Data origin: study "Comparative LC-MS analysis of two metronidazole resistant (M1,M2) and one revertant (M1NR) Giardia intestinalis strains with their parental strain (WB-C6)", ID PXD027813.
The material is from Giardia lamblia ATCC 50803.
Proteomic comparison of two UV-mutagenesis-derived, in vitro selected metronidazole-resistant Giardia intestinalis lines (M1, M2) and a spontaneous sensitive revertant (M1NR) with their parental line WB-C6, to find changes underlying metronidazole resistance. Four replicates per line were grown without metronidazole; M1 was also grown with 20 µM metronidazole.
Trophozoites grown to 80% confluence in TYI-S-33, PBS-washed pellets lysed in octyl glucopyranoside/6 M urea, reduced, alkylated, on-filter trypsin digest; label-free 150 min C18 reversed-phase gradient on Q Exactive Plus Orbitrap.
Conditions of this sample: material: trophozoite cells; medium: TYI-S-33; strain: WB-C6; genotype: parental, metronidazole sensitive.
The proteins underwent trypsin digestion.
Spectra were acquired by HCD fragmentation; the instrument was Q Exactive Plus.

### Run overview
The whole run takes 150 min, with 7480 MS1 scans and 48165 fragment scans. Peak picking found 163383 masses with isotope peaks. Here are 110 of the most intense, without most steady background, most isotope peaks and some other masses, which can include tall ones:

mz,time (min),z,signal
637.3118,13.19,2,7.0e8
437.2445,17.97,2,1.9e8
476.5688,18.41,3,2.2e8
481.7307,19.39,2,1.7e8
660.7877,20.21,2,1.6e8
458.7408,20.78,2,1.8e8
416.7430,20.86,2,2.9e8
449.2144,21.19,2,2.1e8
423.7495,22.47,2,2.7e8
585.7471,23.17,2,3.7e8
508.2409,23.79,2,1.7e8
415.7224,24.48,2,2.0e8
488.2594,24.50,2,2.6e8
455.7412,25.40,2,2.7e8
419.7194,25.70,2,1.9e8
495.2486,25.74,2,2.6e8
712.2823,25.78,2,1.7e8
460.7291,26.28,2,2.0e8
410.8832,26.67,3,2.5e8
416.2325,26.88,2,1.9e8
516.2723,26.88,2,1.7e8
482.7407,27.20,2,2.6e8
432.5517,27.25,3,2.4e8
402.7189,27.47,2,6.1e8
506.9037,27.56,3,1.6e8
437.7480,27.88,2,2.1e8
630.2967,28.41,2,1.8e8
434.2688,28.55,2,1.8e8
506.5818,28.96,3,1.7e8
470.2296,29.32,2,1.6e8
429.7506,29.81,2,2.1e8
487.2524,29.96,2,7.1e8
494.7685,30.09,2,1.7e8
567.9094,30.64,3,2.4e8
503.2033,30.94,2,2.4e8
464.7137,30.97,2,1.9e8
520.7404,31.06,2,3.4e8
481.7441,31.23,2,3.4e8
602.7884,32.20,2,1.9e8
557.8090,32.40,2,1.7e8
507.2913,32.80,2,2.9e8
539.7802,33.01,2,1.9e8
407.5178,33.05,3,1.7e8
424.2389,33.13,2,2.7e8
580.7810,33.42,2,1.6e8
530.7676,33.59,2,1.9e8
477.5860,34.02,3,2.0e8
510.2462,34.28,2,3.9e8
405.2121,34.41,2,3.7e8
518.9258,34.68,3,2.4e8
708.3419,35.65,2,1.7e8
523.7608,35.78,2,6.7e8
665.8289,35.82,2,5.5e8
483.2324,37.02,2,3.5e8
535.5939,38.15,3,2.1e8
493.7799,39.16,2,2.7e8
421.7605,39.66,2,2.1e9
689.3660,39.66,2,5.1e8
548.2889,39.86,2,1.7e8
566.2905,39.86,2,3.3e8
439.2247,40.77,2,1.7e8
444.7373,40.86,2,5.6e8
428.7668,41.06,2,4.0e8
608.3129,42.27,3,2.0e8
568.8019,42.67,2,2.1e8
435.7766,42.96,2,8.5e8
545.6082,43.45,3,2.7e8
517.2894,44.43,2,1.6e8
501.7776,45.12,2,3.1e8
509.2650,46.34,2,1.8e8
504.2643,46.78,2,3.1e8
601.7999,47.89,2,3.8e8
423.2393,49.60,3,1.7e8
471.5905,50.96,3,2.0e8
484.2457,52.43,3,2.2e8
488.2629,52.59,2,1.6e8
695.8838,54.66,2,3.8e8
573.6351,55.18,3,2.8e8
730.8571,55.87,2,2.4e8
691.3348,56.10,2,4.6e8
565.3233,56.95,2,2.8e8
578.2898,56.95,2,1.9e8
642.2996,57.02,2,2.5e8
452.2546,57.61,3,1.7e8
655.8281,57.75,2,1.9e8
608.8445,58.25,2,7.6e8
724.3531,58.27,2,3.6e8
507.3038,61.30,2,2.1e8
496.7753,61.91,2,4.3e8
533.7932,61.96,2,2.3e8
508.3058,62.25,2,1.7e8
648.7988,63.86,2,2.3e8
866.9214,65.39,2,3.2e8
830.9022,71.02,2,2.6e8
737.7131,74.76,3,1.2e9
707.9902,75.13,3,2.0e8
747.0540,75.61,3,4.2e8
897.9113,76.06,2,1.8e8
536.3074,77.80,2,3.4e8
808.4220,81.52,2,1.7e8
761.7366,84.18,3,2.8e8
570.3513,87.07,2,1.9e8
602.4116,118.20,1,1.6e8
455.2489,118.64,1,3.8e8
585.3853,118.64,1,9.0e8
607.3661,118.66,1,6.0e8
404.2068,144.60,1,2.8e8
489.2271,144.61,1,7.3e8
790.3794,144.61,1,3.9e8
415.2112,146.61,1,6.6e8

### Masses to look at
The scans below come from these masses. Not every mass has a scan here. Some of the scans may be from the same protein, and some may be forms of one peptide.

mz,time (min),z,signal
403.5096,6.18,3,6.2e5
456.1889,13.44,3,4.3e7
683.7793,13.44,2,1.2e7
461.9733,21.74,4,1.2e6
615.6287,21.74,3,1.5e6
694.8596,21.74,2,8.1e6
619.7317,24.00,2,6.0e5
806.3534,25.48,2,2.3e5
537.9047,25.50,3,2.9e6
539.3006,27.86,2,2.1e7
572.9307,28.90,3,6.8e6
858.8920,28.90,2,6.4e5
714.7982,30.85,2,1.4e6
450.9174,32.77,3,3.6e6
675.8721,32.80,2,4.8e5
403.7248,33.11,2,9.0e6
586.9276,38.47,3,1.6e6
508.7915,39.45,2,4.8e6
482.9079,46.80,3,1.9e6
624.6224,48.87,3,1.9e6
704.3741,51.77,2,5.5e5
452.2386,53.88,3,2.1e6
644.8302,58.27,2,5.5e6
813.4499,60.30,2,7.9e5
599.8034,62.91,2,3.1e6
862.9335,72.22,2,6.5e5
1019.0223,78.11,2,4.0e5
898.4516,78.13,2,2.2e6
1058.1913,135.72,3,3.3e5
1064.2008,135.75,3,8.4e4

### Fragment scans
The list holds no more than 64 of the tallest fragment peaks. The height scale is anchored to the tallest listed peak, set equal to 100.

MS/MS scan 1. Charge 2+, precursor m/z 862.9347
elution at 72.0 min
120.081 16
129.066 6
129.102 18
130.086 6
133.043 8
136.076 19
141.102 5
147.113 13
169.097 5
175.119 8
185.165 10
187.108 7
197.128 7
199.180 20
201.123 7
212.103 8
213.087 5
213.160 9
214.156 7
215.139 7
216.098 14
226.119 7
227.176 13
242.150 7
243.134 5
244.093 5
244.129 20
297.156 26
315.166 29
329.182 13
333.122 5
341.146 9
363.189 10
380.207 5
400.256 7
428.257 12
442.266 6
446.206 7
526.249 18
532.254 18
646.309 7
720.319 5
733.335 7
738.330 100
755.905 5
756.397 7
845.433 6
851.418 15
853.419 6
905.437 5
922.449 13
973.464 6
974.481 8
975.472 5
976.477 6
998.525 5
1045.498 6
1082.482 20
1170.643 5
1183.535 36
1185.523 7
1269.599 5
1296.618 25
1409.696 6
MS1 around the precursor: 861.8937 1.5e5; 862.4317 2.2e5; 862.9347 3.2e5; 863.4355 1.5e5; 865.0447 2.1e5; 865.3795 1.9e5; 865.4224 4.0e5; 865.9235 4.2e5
Peak assignments:
147.113 y1 +K
363.189 y3 +SE
526.249 y4 +Y
738.330 y6 +PD
851.418 y7 +I
922.449 y8 +A
1082.482 y9 +C(cam)
1183.535 y10 +T
1296.618 y11 +L
1409.696 y12 +I
187.108 b2 +VS
315.166 b3 +Q
428.257 b4 +I
129.102 y1-H2O
130.086 y1-NH3
720.319 y6-H2O
905.437 y8-NH3
169.097 b2-H2O
297.156 b3-H2O
400.256 a4
853.419 precursor-H2O++
197.128 int(LT-H2O)
199.180 int(IL-CO)
213.087 int(PD)
214.156 int(QI-CO)
215.139 int(LT)
216.098 int(SQ)
227.176 int(IL)
242.150 int(QI)
329.182 int(SQI)
333.122 int(TC(cam)A)
442.266 int(SQIL)
446.206 int(LTC(cam)A)
133.043 immonium C(cam)
136.076 immonium Y
First choice: VSQILTC(cam)AIPDYSEK via the M+1 peak, 0.99
From: Methionyl-tRNA synthetase (GL50803_004606, A8BAA4)

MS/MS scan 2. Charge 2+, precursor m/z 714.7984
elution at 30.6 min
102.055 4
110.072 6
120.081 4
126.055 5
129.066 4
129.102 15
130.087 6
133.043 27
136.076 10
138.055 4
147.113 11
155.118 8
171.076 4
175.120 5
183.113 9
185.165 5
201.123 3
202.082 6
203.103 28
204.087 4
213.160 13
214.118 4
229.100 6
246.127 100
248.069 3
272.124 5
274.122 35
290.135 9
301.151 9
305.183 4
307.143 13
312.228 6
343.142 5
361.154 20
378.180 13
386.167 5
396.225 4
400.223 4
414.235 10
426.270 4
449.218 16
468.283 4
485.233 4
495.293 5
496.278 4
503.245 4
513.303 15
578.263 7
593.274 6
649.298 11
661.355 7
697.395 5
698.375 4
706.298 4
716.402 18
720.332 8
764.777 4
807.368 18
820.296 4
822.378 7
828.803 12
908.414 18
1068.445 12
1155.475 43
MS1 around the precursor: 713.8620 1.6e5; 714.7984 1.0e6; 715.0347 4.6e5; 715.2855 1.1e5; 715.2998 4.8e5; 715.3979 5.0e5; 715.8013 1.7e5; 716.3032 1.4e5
Peak assignments:
147.113 y1 +K
908.414 y9
1068.445 y10 +C(cam)
1155.475 y11 +S
274.122 b2 +C(cam)I
361.154 b3 +S
129.102 y1-H2O
130.087 y1-NH3
343.142 b3-H2O
133.043 a1
246.127 a2
183.113 int(IS-H2O)
201.123 int(IS)
248.069 int(SC(cam))
First choice: C(cam)ISC(cam)GDASGSTWK, 0.90
From: Variant-specific surface protein (DHA2_152472, V6TMI1)

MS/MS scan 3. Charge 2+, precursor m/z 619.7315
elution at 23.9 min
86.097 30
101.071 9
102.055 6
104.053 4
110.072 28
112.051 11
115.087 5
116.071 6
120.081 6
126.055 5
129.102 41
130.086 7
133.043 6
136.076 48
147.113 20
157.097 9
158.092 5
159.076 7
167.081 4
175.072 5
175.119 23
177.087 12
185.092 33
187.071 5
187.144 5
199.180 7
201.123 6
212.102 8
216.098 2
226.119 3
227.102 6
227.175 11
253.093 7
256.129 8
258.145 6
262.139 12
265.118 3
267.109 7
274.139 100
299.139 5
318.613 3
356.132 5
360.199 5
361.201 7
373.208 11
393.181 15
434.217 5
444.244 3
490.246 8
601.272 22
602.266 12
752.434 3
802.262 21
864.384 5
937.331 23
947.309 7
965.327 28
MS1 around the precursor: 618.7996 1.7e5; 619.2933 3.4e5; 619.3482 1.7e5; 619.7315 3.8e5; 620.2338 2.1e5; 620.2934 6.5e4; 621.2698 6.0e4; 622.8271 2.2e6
Peak assignments:
177.087 y2 +SA
274.139 y3 +P
267.109 b2 +HE
802.262 b7
965.327 b8 +Y
159.076 y2-H2O
256.129 y3-H2O
947.309 b8-H2O
937.331 a8
102.055 immonium E
110.072 immonium H
133.043 immonium C(cam)
136.076 immonium Y
First choice: HEC(cam)ASC(cam)GYPSA, 0.70; alternatively other, 0.30
From: Ribosomal protein L37 (GL50803_0014171, A8BLV7), if the peptide is right

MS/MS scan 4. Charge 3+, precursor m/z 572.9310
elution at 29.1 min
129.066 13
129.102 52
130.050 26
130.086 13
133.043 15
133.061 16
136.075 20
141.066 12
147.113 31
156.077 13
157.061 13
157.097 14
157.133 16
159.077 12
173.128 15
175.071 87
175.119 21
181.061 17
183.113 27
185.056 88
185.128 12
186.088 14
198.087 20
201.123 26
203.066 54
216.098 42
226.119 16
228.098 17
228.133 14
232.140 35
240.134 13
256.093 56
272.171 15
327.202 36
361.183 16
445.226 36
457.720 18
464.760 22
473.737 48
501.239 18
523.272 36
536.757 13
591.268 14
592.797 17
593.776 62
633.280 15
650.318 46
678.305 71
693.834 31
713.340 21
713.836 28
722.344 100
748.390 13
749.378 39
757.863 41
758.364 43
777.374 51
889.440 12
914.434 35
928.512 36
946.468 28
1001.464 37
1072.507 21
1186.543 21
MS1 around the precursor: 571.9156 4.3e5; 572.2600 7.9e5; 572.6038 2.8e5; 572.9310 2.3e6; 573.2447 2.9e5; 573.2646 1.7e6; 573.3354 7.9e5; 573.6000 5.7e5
Peak assignments:
175.119 y1 +R
232.140 y2 +G
361.183 y3 +E
591.268 y5 +TE
678.305 y6 +S
777.374 y7 +V
914.434 y8 +H
457.720 y8++
1001.464 y9 +S
501.239 y9++
1072.507 y10 +A
536.757 y10++
1186.543 y11 +N
593.776 y11++
650.318 y12++ +I
693.834 y13++ +S
722.344 y14++ +G
757.863 y15++ +A
203.066 b2 +DS
713.340 y14-H2O++
713.836 y14-NH3++
185.056 b2-H2O
256.093 b3-H2O
175.071 a2
129.066 int(AG)
141.066 int(SA-H2O)
159.077 int(SA)
173.128 int(SI-CO)
183.113 int(SI-H2O)
186.088 int(NA)
198.087 int(SAG-H2O)
201.123 int(SI)
216.098 int(SAG)
228.133 int(IN)
758.364 y15++ isotope
First choice: DSAGSINASHVSTEEGR, 0.99
From: Rab1a (GL50803_009558, E2RTZ2)

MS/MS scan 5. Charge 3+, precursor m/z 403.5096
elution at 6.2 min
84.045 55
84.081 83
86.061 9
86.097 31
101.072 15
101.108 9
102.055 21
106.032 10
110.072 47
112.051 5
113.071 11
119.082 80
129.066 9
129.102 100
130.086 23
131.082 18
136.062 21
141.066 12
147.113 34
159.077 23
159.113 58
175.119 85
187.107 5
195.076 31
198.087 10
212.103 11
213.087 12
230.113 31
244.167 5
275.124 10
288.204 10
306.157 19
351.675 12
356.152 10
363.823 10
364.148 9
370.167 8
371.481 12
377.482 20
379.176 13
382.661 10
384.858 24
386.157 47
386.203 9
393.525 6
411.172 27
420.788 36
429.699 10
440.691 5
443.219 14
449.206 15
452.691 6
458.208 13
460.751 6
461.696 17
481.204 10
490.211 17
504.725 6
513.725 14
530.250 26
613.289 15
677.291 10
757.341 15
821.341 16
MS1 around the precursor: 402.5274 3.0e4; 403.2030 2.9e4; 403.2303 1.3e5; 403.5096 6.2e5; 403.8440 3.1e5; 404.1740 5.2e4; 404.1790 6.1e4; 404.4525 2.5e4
Peak assignments:
175.119 y1 +R
306.157 y2 +M
443.219 y3 +H
530.250 y4 +S
677.291 y5 +M(ox)
382.661 y6++ +S
821.341 y7 +G
411.172 y7++
461.696 y8++ +T
490.211 y9++ +G
230.113 b2 +TQ
613.289 y5-CH4SO
757.341 y7-CH4SO
379.176 y7-CH4SO++
429.699 y8-CH4SO++
452.691 y8-H2O++
458.208 y9-CH4SO++
481.204 y9-H2O++
212.103 b2-H2O
213.087 b2-NH3
370.167 b4-H2O
84.045 immonium Q-NH3
101.072 immonium Q
110.072 immonium H
First choice: TQGTGSM(ox)SHMR, 0.99
From: Ribosomal protein L37 (GL50803_0014171, A8BLV7)

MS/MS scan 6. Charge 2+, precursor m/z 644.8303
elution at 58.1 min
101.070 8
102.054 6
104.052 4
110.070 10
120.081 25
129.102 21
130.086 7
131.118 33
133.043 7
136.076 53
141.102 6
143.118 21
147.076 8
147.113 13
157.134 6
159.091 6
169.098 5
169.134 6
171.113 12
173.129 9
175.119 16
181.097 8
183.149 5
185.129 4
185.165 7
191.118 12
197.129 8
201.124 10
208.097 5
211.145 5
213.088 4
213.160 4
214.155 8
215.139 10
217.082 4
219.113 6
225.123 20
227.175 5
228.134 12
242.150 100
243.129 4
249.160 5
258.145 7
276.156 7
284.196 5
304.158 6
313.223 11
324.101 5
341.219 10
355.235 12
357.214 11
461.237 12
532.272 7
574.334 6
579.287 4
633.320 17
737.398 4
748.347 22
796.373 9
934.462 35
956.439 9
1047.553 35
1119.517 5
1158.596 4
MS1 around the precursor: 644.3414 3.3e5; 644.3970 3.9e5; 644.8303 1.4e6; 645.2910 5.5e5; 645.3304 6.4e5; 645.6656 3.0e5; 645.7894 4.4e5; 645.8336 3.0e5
Peak assignments:
147.113 y1 +K
276.156 y2 +E
461.237 y4 +GQ
532.272 y5 +A
633.320 y6 +T
748.347 y7 +D
242.150 b2 +LQ
355.235 b3 +I
129.102 y1-H2O
130.086 y1-NH3
258.145 y2-H2O
579.287 y10-H2O++
225.123 b2-NH3
214.155 a2
101.070 immonium Q
102.054 immonium E
159.091 immonium W
First choice: LQIWDTAGQEK, 0.99
From: Rab1a (GL50803_009558, E2RTZ2)

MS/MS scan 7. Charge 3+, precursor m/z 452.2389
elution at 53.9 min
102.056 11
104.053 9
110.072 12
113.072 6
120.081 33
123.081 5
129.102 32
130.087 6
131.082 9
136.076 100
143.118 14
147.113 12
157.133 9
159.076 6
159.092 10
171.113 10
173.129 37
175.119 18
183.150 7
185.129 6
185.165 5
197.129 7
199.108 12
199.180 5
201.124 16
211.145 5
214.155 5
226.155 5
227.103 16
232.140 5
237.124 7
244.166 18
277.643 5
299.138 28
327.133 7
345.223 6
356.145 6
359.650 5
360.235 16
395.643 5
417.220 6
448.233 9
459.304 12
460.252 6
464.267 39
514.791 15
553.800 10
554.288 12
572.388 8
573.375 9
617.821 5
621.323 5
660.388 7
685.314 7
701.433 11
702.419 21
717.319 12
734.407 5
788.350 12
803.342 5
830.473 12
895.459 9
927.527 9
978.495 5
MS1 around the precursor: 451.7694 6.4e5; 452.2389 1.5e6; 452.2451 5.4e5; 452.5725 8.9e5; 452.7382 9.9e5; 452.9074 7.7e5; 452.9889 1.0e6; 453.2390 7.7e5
Peak assignments:
175.119 y1 +R
360.235 y3 +GK
459.304 y4 +V
572.388 y5 +L
701.433 y6 +E
830.473 y7 +E
927.527 y8 +P
464.267 y8++
514.791 y9++ +T
327.133 b2 +YY
299.138 a2
356.145 int(PEE)
102.056 immonium E
136.076 immonium Y
First choice: YYTPEELVGKR, 0.99
From: Methionyl-tRNA synthetase (GL50803_004606, A8BAA4)

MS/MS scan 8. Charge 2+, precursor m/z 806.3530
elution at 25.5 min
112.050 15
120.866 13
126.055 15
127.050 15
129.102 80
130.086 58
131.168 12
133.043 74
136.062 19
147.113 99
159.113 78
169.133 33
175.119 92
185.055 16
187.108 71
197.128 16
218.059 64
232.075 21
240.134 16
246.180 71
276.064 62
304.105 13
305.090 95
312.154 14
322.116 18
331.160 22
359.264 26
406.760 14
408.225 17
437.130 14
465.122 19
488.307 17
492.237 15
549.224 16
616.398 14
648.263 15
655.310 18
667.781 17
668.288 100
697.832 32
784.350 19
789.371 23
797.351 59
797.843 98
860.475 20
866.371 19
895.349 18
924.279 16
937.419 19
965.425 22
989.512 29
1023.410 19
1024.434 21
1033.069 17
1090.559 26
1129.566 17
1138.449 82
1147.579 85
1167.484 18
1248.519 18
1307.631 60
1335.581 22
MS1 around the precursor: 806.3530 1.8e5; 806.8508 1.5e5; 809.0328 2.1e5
Peak assignments:
147.113 y1 +K
246.180 y2 +V
359.264 y3 +L
488.307 y4 +E
616.398 y5 +K
860.475 y7 +DE
989.512 y8 +E
1090.559 y9 +T
1147.579 y10 +G
697.832 y12++ +SC(cam)
218.059 b2 +C(cam)G
305.090 b3 +S
465.122 b4 +C(cam)
129.102 y1-H2O
130.086 y1-NH3
1129.566 y10-H2O
133.043 a1
437.130 a4
797.351 precursor-H2O++
797.843 precursor-NH3++
First choice: C(cam)GSC(cam)GTEDEKELVK, 0.99
From: Methionyl-tRNA synthetase (GL50803_004606, A8BAA4)

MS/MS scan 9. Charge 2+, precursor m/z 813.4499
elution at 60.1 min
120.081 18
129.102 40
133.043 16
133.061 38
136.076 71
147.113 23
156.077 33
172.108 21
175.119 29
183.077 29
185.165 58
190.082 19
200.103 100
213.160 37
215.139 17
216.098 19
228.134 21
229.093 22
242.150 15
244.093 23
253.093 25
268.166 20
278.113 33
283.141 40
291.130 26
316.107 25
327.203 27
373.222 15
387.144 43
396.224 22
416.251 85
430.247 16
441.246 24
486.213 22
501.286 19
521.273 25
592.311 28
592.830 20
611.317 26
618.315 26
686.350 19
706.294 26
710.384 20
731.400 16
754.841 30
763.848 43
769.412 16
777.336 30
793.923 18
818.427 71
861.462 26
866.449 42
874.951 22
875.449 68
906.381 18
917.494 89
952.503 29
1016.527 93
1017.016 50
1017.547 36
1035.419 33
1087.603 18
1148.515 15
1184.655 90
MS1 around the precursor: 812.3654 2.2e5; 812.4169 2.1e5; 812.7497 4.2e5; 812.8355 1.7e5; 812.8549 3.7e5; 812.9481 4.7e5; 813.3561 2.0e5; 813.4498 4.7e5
Peak assignments:
147.113 y1 +K
416.251 y4 +PAT
618.315 y6 +SD
731.400 y7 +L
818.427 y8 +S
917.494 y9 +V
1087.603 y11 +AV
1184.655 y12 +P
592.830 y12++
213.160 b2 +VI
327.203 b3 +N
441.246 b4 +N
129.102 y1-H2O
521.273 b5-NH3
592.311 b6-NH3
185.165 a2
268.166 int(PAV)
283.141 int(NPA)
First choice: VINNPAVVSLSDPATK via the M+1 peak, 0.99
From: Rab1a (GL50803_009558, E2RTZ2)

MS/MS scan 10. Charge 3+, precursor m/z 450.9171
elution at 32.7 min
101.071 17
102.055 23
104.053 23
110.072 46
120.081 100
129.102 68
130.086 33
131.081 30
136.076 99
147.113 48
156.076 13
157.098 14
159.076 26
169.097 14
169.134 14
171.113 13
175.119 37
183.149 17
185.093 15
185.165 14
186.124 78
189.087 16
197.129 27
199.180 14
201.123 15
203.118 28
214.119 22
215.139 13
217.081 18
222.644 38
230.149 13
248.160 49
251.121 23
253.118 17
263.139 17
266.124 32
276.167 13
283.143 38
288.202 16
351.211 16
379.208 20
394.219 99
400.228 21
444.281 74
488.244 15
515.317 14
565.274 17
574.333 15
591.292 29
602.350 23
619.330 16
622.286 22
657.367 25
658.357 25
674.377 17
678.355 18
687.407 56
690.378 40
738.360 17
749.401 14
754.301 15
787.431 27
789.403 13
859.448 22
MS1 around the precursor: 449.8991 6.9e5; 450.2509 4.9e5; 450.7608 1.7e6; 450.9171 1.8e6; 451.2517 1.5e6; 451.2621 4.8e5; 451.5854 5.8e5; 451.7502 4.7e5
Peak assignments:
147.113 y1 +K
248.160 y2 +T
444.281 y4 +PV
222.644 y4++
515.317 y5 +A
602.350 y6 +S
859.448 y9 +GEA
619.330 y13++
171.113 b2 +LG
379.208 b4 +AH
678.355 b7 +LGE
749.401 b8 +A
129.102 y1-H2O
130.086 y1-NH3
230.149 y2-H2O
351.211 a4
266.124 int(GAH)
102.055 immonium E
110.072 immonium H
First choice: LGAHLGEASAPVTK, 0.99
From: Methionyl-tRNA synthetase (GL50803_004606, A8BAA4)

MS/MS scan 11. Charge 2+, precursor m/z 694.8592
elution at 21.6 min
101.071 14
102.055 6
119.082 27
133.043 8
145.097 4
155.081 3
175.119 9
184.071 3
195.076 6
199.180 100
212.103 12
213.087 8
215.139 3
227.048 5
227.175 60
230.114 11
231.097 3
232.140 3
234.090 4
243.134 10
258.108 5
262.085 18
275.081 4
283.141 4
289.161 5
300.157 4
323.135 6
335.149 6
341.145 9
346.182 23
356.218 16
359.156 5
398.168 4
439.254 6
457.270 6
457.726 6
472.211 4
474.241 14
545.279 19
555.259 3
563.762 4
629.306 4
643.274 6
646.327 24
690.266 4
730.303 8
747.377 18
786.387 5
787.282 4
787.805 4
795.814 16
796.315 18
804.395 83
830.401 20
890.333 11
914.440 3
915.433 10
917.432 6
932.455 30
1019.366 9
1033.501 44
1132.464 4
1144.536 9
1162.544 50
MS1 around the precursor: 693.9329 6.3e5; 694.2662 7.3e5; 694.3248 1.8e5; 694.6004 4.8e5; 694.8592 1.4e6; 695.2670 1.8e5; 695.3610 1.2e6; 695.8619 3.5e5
Peak assignments:
175.119 y1 +R
232.140 y2 +G
289.161 y3 +G
346.182 y4 +G
474.241 y5 +Q
545.279 y6 +A
646.327 y7 +T
747.377 y8 +T
804.395 y9 +G
932.455 y10 +Q
1033.501 y11 +T
1162.544 y12 +E
227.175 b2 +II
356.218 b3 +E
457.270 b4 +T
629.306 y7-NH3
786.387 y9-H2O
914.440 y10-H2O
915.433 y10-NH3
457.726 y10-H2O++
1144.536 y12-H2O
439.254 b4-H2O
199.180 a2
212.103 int(TQ-H2O)
213.087 int(ET-H2O)
215.139 int(IE-CO)
230.114 int(TQ)
231.097 int(ET)
243.134 int(IE)
341.145 int(ETQ-H2O)
359.156 int(ETQ)
101.071 immonium Q
102.055 immonium E
First choice: IIETQGTTAQGGGR, 0.99
From: Rab1a (GL50803_009558, E2RTZ2)
Looks chimeric with: TC(cam)NNPNSC(cam)LEC(cam)SGNHC(cam)R [z=3] - b2 262.085, y2 335.149, y3 472.211, y5 643.274, y6 730.303, y7 890.333, y9 1132.464

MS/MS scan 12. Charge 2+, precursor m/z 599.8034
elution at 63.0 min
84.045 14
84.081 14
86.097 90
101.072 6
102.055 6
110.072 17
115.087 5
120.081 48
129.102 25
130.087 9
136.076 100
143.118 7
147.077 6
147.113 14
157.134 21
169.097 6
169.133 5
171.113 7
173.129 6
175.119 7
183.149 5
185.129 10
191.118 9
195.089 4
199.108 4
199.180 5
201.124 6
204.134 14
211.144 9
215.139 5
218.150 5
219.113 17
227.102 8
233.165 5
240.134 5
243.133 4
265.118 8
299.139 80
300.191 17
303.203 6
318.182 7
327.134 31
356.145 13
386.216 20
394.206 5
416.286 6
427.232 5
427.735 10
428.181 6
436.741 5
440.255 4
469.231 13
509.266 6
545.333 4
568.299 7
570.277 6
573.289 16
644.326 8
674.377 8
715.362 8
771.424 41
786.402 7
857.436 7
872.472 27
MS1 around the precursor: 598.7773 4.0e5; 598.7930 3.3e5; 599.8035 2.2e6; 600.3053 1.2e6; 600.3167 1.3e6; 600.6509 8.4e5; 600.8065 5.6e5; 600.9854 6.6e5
Against scan 7, the neutral mass is about 156.10 Da lighter. Shared peaks include scan 7's b2. Moved by the same mass: scan 7's y3 to 204.134 (y2 here), y4 to 303.203 (y3 here), y5 to 416.286 (y4 here), y6 to 545.333 (y5 here), y7 to 674.377 (y6 here).
Peak assignments:
147.113 y1 +K
204.134 y2 +G
303.203 y3 +V
416.286 y4 +L
545.333 y5 +E
674.377 y6 +E
771.424 y7 +P
386.216 y7++
872.472 y8 +T
436.741 y8++
327.134 b2 +YY
428.181 b3 +T
129.102 y1-H2O
130.087 y1-NH3
427.735 y8-H2O++
509.266 y9-H2O++
299.139 a2
171.113 int(TP-CO)
199.108 int(TP)
215.139 int(EL-CO)
227.102 int(PE)
243.133 int(EL)
265.118 int(YT)
356.145 int(PEE)
469.231 int(PEEL)
568.299 int(PEELV)
84.045 immonium E-H2O
84.081 immonium K-NH3
86.097 immonium L/I
102.055 immonium E
136.076 immonium Y
First choice: YYTPEELVGK, 0.99
From: Methionyl-tRNA synthetase (GL50803_004606, A8BAA4)

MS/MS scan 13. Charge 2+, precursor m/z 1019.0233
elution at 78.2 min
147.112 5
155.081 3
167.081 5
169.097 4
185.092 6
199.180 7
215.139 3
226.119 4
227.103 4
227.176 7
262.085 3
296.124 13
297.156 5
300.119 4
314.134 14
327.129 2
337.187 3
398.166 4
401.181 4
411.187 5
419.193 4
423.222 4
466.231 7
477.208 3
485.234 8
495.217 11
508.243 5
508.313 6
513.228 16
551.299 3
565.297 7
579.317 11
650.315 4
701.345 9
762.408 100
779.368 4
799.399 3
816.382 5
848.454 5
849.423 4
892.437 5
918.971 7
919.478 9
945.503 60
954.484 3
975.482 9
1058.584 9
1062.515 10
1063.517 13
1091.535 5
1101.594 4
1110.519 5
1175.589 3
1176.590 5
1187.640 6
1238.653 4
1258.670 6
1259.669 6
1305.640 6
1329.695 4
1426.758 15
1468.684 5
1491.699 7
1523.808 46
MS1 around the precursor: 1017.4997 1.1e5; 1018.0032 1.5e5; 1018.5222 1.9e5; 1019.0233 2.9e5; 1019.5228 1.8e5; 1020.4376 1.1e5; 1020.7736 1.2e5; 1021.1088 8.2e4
Peak assignments:
147.112 y1 +K
423.222 y3 +FE
565.297 y5 +AA
848.454 y8 +PSV
945.503 y9 +P
1058.584 y10 +L
1187.640 y11 +E
1258.670 y12 +A
1329.695 y13 +A
1426.758 y14 +P
1523.808 y15 +P
762.408 y15++
918.971 y18++ +PSE
954.484 y19++ +A
297.156 b4
513.228 b6 +SE
849.423 b10
1091.535 b12 +EL
495.217 b6-H2O
485.234 a6
167.081 int(PS-H2O)
169.097 int(AP)
185.092 int(PS)
227.103 int(EP)
296.124 int(PSE-H2O)
314.134 int(PSE)
337.187 int(PPAA)
411.187 int(PSEP)
419.193 int(AAFE)
466.231 int(PPAAE)
508.243 int(PSEPP)
579.317 int(PPAAEL)
919.478 y18++ isotope
1259.669 y12 isotope
First choice: GAAPSEPPAAELPPSVAAFEK via the M+1 peak, 0.99
From: Methionyl-tRNA synthetase (GL50803_004606, A8BAA4)

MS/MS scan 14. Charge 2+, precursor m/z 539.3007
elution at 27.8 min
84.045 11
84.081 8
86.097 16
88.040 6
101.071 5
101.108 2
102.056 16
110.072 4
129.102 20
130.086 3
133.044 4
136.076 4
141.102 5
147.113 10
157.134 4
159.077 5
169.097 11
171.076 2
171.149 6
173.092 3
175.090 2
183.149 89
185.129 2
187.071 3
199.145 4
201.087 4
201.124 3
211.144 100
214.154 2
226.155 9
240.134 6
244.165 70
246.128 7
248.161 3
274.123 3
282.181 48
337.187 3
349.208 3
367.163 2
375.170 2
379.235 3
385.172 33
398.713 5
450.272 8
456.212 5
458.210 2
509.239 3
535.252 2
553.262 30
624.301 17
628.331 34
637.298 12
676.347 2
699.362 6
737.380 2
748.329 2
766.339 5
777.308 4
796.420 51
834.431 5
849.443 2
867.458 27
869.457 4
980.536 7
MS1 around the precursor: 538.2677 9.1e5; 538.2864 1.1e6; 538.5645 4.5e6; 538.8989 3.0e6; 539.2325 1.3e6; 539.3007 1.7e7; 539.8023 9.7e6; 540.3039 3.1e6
Peak assignments:
147.113 y1 +K
244.165 y2 +P
628.331 y6
699.362 y7 +A
796.420 y8 +P
398.713 y8++
867.458 y9 +A
980.536 y10 +L
211.144 b2 +PL
282.181 b3 +A
379.235 b4 +P
450.272 b5 +A
834.431 b9
129.102 y1-H2O
130.086 y1-NH3
226.155 y2-H2O
849.443 y9-H2O
183.149 a2
141.102 int(AP-CO)
157.134 int(LA-CO)
169.097 int(AP)
173.092 int(AT)
185.129 int(LA)
240.134 int(APA)
337.187 int(APAP)
385.172 int(PATD)
553.262 int(PAPATD)
84.081 immonium K-NH3
86.097 immonium L/I
88.040 immonium D
101.108 immonium K
First choice: PLAPAPATDPK, 0.99
From: Methionyl-tRNA synthetase (GL50803_004606, A8BAA4)

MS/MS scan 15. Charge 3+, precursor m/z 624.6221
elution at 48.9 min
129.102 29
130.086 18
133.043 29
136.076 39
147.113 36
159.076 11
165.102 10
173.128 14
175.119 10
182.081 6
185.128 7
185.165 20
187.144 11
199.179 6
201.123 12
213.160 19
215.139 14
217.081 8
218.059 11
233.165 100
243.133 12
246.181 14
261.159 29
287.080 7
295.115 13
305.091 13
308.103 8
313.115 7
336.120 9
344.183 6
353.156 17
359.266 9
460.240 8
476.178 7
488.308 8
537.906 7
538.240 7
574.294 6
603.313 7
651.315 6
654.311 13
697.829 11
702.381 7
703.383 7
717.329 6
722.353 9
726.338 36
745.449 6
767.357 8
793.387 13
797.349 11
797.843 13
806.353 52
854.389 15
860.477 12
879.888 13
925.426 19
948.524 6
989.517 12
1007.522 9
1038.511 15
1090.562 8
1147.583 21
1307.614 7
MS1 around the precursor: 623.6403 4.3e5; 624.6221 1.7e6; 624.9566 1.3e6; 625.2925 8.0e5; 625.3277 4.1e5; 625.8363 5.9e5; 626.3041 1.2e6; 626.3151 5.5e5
Compared with scan 8, the neutral mass is about 260.15 Da heavier. Shared peaks include scan 8's y2, y3, y4, y7, y8, y9, y10 and y12++.
Peak assignments:
147.113 y1 +K
246.181 y2 +V
359.266 y3 +L
488.308 y4 +E
745.449 y6 +EK
860.477 y7 +D
989.517 y8 +E
1090.562 y9 +T
1147.583 y10 +G
574.294 y10++
1307.614 y11 +C(cam)
654.311 y11++
697.829 y12++ +S
726.338 y13++ +G
806.353 y14++ +C(cam)
537.906 y14+++
879.888 y15++ +F
261.159 b2 +LF
129.102 y1-H2O
130.086 y1-NH3
717.329 y13-H2O++
797.349 y14-H2O++
797.843 y14-NH3++
233.165 a2
159.076 int(GT)
185.165 int(LV-CO)
213.160 int(LV)
215.139 int(EL-CO)
218.059 int(C(cam)G)
243.133 int(EL)
287.080 int(C(cam)GS-H2O)
305.091 int(C(cam)GS)
133.043 immonium C(cam)
538.240 y14+++ isotope
First choice: LFC(cam)GSC(cam)GTEDEKELVK, 0.99
From: Methionyl-tRNA synthetase (GL50803_004606, A8BAA4)

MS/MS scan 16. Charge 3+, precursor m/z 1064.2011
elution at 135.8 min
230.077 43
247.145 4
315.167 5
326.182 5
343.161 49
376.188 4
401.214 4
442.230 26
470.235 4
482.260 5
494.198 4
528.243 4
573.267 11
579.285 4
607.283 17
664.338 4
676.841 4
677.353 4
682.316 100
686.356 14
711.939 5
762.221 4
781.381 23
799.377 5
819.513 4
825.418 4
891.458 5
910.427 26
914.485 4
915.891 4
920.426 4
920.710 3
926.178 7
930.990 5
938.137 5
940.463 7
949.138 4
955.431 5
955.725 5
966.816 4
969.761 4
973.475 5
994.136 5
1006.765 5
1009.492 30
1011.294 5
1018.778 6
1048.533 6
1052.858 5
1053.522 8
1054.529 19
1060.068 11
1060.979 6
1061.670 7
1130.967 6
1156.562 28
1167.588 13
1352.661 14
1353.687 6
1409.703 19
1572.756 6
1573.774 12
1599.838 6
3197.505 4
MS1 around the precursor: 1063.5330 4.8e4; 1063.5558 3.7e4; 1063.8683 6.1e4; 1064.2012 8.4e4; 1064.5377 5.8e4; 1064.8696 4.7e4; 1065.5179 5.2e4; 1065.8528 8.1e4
Peak assignments:
326.182 y3 +HIG
470.235 y5 +GS
682.316 y7 +PD
781.381 y8 +V
910.427 y9 +E
1009.492 y10 +V
1156.562 y11 +F
676.841 y13++ +PV
1409.703 y14 +G
1572.756 y15 +Y
949.138 y27+++
230.077 b2 +DN
343.161 b3 +I
442.230 b4 +V
315.167 a3
247.145 int(VF)
376.188 int(FVE)
494.198 int(PDGSH)
607.283 int(PDGSHI)
First choice: DNIVM(ox)LGDLTLVADEYGPVFVEVPDGSHIG via the M+3 peak, 0.90
From: Methionyl-tRNA synthetase (GL50803_004606, A8BAA4)

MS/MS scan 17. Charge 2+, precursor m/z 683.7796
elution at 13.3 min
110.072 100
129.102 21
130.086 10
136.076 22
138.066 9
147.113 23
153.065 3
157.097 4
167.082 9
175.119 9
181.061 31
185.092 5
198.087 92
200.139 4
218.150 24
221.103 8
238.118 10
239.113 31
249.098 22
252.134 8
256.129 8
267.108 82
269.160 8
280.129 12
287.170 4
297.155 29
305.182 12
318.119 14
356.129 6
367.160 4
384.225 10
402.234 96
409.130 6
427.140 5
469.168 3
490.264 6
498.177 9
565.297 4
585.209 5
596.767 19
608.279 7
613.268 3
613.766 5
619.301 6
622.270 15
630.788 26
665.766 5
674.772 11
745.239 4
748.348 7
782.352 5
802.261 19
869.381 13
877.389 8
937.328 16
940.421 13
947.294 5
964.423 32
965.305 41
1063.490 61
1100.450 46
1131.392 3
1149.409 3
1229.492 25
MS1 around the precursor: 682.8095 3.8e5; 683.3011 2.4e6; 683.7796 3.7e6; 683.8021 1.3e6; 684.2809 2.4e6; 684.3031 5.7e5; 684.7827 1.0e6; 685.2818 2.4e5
Peak assignments:
147.113 y1 +K
218.150 y2 +A
305.182 y3 +S
402.234 y4 +P
565.297 y5 +Y
782.352 y7 +C(cam)G
869.381 y8 +S
940.421 y9 +A
1100.450 y10 +C(cam)
1229.492 y11 +E
267.108 b2 +HE
427.140 b3 +C(cam)
498.177 b4 +A
585.209 b5 +S
745.239 b6 +C(cam)
802.261 b7 +G
1149.409 b10 +YPS
129.102 y1-H2O
130.086 y1-NH3
200.139 y2-H2O
287.170 y3-H2O
384.225 y4-H2O
249.098 b2-H2O
409.130 b3-H2O
1131.392 b10-H2O
239.113 a2
674.772 precursor-H2O++
157.097 int(PS-CO)
167.082 int(PS-H2O)
185.092 int(PS)
238.118 int(PSA-H2O)
256.129 int(PSA)
110.072 immonium H
136.076 immonium Y
First choice: HEC(cam)ASC(cam)GYPSAK, 0.99
From: Ribosomal protein L37 (GL50803_0014171, A8BLV7)

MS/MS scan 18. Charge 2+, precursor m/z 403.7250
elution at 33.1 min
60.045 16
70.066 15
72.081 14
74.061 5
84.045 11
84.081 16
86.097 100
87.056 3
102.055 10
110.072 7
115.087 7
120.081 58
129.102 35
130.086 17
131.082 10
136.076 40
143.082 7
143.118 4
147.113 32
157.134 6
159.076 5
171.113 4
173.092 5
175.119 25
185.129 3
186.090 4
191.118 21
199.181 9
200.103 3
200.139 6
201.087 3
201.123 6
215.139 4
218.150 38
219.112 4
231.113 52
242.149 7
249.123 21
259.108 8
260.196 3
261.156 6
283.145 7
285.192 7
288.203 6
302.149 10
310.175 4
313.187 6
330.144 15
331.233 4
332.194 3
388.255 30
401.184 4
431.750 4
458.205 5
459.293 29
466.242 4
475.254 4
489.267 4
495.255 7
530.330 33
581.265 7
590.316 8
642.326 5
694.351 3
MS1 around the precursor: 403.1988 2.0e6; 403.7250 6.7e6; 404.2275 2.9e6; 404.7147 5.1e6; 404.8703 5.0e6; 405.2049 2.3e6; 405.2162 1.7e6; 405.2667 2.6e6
Peak assignments:
147.113 y1 +K
218.150 y2 +A
331.233 y3 +I
388.255 y4 +G
459.293 y5 +A
530.330 y6 +A
129.102 y1-H2O
130.086 y1-NH3
200.139 y2-H2O
201.123 y2-NH3
259.108 b2-H2O
330.144 b3-H2O
401.184 b4-H2O
458.205 b5-H2O
642.326 b7-H2O
102.055 a1
249.123 a2
115.087 int(AA-CO)
143.082 int(AA)
143.118 int(GI-CO)
157.134 int(IA-CO)
171.113 int(GI)
185.129 int(IA)
191.118 int(FA-CO)
200.103 int(AAG)
219.112 int(FA)
242.149 int(AGI)
313.187 int(AAGI)
84.045 immonium E-H2O
84.081 immonium K-NH3
86.097 immonium L/I
120.081 immonium F
First choice: EFAAGIAK, 0.99
From: Methionyl-tRNA synthetase (GL50803_004606, A8BAA4)

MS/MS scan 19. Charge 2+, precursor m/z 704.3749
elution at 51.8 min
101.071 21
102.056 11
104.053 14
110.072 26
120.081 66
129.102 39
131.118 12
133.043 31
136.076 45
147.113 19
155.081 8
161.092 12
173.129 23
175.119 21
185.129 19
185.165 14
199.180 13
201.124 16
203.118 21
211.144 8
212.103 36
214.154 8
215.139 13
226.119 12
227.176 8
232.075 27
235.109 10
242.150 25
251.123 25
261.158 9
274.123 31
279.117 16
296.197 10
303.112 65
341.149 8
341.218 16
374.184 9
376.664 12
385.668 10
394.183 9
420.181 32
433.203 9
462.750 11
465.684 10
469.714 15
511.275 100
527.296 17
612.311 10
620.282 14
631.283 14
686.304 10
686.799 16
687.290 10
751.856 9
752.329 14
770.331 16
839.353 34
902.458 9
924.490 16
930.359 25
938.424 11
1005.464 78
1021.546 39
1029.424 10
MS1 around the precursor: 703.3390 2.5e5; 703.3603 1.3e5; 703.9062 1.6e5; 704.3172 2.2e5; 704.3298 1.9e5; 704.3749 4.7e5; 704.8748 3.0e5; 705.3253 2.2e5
Peak assignments:
175.119 y1 +R
527.296 y5
924.490 y9
462.750 y9++
1021.546 y10 +P
511.275 y10++
274.123 b2 +LC(cam)
101.071 immonium Q
133.043 immonium C(cam)
First choice: LC(cam)LPPQTAPPGTR, 0.90
From: Methionyl-tRNA synthetase (GL50803_004606, A8BAA4)

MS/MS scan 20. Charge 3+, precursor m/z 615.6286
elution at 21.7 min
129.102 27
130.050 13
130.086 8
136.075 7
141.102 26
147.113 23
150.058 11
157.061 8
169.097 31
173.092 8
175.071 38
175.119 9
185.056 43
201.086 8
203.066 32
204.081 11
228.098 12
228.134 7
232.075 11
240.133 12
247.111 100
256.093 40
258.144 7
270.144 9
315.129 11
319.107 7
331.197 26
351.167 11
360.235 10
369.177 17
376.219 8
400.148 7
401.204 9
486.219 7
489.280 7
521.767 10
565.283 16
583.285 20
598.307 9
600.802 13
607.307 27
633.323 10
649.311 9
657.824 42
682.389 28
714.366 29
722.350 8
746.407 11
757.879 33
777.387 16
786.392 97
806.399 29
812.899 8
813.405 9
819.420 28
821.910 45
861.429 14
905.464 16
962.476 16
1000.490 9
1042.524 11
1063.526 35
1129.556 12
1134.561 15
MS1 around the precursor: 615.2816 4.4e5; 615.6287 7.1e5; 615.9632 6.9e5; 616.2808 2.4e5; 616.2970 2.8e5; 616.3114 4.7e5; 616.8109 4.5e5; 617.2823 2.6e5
Compared with scan 4, this peptide measures about 128.09 Da heavier. The peaks in common include scan 4's b2. Shifted by that mass: scan 4's y2 to 360.235 (y3 here), y3 to 489.280 (y4 here), y6 to 806.399 (y7 here), y7 to 905.464 (y8 here), y8 to 1042.524 (y9 here).
Peak assignments:
147.113 y1 +K
360.235 y3 +GR
489.280 y4 +E
806.399 y7 +STE
905.464 y8 +V
1042.524 y9 +H
521.767 y9++
1129.556 y10 +S
565.283 y10++
600.802 y11++ +A
657.824 y12++ +N
714.366 y13++ +I
757.879 y14++ +S
786.392 y15++ +G
821.910 y16++ +A
203.066 b2 +DS
129.102 y1-H2O
130.086 y1-NH3
649.311 y12-NH3++
777.387 y15-H2O++
812.899 y16-H2O++
185.056 b2-H2O
256.093 b3-H2O
400.148 b5-H2O
175.071 a2
228.134 int(IN)
240.133 int(GSI-H2O)
258.144 int(GSI)
813.405 y16-H2O++ isotope
First choice: DSAGSINASHVSTEEGRK, 0.99
From: Rab1a (GL50803_009558, E2RTZ2)

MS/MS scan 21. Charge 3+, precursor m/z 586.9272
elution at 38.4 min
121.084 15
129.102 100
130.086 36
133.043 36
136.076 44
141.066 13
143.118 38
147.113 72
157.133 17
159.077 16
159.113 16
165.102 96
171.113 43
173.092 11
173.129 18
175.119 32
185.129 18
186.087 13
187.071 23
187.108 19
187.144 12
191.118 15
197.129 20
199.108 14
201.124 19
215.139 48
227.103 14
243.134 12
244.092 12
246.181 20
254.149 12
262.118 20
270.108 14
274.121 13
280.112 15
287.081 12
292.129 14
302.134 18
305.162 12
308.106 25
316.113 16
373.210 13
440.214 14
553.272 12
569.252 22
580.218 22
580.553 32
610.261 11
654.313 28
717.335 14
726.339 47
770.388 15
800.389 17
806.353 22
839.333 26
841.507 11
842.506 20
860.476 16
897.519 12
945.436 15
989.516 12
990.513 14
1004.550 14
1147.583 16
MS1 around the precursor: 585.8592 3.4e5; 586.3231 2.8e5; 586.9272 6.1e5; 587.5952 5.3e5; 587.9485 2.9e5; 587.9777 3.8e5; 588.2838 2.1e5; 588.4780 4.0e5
Relative to scan 15, the neutral mass is about 113.08 Da lighter. Recurring here: scan 15's y1, y2, y7, y8, y10, y11++, y13++ and y14++.
Peak assignments:
147.113 y1 +K
246.181 y2 +V
860.476 y7
989.516 y8 +E
1147.583 y10 +GT
654.313 y11++ +C(cam)
726.339 y13++ +GS
806.353 y14++ +C(cam)
308.106 b2 +FC(cam)
129.102 y1-H2O
130.086 y1-NH3
717.335 y13-H2O++
280.112 a2
133.043 immonium C(cam)
990.513 y8 isotope
First choice: FC(cam)GSC(cam)GTEDEKELVK, 0.99
From: Methionyl-tRNA synthetase (GL50803_004606, A8BAA4)

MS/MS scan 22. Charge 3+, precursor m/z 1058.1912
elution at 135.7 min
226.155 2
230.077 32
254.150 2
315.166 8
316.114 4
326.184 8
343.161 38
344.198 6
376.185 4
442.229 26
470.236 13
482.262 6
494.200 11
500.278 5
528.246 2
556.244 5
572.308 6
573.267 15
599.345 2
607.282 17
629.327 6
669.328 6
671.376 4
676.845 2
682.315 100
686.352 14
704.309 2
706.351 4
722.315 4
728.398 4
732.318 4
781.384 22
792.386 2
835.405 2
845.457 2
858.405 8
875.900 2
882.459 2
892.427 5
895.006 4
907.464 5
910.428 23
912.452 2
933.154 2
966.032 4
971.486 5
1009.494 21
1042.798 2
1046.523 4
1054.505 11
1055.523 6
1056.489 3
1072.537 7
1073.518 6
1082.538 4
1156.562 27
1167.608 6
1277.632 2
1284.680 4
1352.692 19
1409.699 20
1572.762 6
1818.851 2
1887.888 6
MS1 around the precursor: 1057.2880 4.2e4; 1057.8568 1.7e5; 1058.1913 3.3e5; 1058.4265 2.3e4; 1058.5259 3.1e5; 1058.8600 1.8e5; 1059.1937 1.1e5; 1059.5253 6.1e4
Peak assignments:
326.184 y3 +HIG
470.236 y5 +GS
682.315 y7 +PD
781.384 y8 +V
910.428 y9 +E
1009.494 y10 +V
1156.562 y11 +F
1352.692 y13 +PV
676.845 y13++
1409.699 y14 +G
1572.762 y15 +Y
1887.888 y18 +ADE
230.077 b2 +DN
343.161 b3 +I
442.229 b4 +V
573.267 b5 +M
686.352 b6 +L
858.405 b8 +GD
971.486 b9 +L
1072.537 b10 +T
1284.680 b12 +LV
892.427 y9-H2O
556.244 b5-NH3
669.328 b6-NH3
1167.608 b11-H2O
315.166 a3
254.150 int(GPV)
316.114 int(ADE)
344.198 int(IVM)
376.185 int(FVE)
494.200 int(PDGSH)
572.308 int(PVFVE)
607.282 int(PDGSHI)
671.376 int(PVFVEV)
First choice: DNIVMLGDLTLVADEYGPVFVEVPDGSHIG via the M+1 peak, 0.99
From: Methionyl-tRNA synthetase (GL50803_004606, A8BAA4)

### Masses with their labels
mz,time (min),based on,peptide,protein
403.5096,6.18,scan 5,TQGTGSM(ox)SHMR,Ribosomal protein L37 (A8BLV7)
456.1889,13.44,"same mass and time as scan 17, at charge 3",HEC(cam)ASC(cam)GYPSAK,Ribosomal protein L37 (A8BLV7)
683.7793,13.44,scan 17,HEC(cam)ASC(cam)GYPSAK,Ribosomal protein L37 (A8BLV7)
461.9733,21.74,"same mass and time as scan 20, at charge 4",DSAGSINASHVSTEEGRK,Rab1a (E2RTZ2)
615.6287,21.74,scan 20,DSAGSINASHVSTEEGRK,Rab1a (E2RTZ2)
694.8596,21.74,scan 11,IIETQGTTAQGGGR,Rab1a (E2RTZ2)
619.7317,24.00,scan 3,HEC(cam)ASC(cam)GYPSA (uncertain),"Ribosomal protein L37 (A8BLV7), if the peptide is right"
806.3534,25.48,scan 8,C(cam)GSC(cam)GTEDEKELVK,Methionyl-tRNA synthetase (A8BAA4)
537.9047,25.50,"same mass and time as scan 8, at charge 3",C(cam)GSC(cam)GTEDEKELVK,Methionyl-tRNA synthetase (A8BAA4)
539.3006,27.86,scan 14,PLAPAPATDPK,Methionyl-tRNA synthetase (A8BAA4)
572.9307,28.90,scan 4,DSAGSINASHVSTEEGR,Rab1a (E2RTZ2)
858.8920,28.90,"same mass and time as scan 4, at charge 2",DSAGSINASHVSTEEGR,Rab1a (E2RTZ2)
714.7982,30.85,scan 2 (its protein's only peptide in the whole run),C(cam)ISC(cam)GDASGSTWK,Variant-specific surface protein (V6TMI1) (rests on one peptide)
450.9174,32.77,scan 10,LGAHLGEASAPVTK,Methionyl-tRNA synthetase (A8BAA4)
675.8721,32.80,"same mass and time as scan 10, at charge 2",LGAHLGEASAPVTK,Methionyl-tRNA synthetase (A8BAA4)
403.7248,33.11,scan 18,EFAAGIAK,Methionyl-tRNA synthetase (A8BAA4)
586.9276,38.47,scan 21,FC(cam)GSC(cam)GTEDEKELVK,Methionyl-tRNA synthetase (A8BAA4)
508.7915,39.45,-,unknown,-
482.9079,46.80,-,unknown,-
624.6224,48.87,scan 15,LFC(cam)GSC(cam)GTEDEKELVK,Methionyl-tRNA synthetase (A8BAA4)
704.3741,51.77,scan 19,LC(cam)LPPQTAPPGTR,Methionyl-tRNA synthetase (A8BAA4)
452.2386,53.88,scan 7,YYTPEELVGKR,Methionyl-tRNA synthetase (A8BAA4)
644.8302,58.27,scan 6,LQIWDTAGQEK,Rab1a (E2RTZ2)
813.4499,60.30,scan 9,VINNPAVVSLSDPATK via the M+1 peak,Rab1a (E2RTZ2)
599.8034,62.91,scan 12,YYTPEELVGK,Methionyl-tRNA synthetase (A8BAA4)
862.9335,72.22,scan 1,VSQILTC(cam)AIPDYSEK via the M+1 peak,Methionyl-tRNA synthetase (A8BAA4)
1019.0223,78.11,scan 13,GAAPSEPPAAELPPSVAAFEK via the M+1 peak,Methionyl-tRNA synthetase (A8BAA4)
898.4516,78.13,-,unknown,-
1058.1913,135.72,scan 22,DNIVMLGDLTLVADEYGPVFVEVPDGSHIG via the M+1 peak,Methionyl-tRNA synthetase (A8BAA4)
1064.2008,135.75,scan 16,DNIVM(ox)LGDLTLVADEYGPVFVEVPDGSHIG via the M+3 peak,Methionyl-tRNA synthetase (A8BAA4)

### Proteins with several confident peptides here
- Scans 1, 7, 8, 10, 12, 13, 14, 15, 16, 18, 19, 21 and 22: 12 peptides of Methionyl-tRNA synthetase (GL50803_004606, A8BAA4). These scans cover residues 24-37, 46-66, 71-85, 100-118, 141-169, 182-192 and 206-235 of its 235 residues.
- Scans 4, 6, 9, 11 and 20: 5 peptides of Rab1a (GL50803_009558, E2RTZ2). These scans cover residues 60-70, 128-145 and 176-205 of its 212 residues.
- Scans 5 and 17: 2 peptides of Ribosomal protein L37 (GL50803_0014171, A8BLV7). These scans cover residues 32-43 and 58-68 of its 89 residues. Scan 3 may belong here too.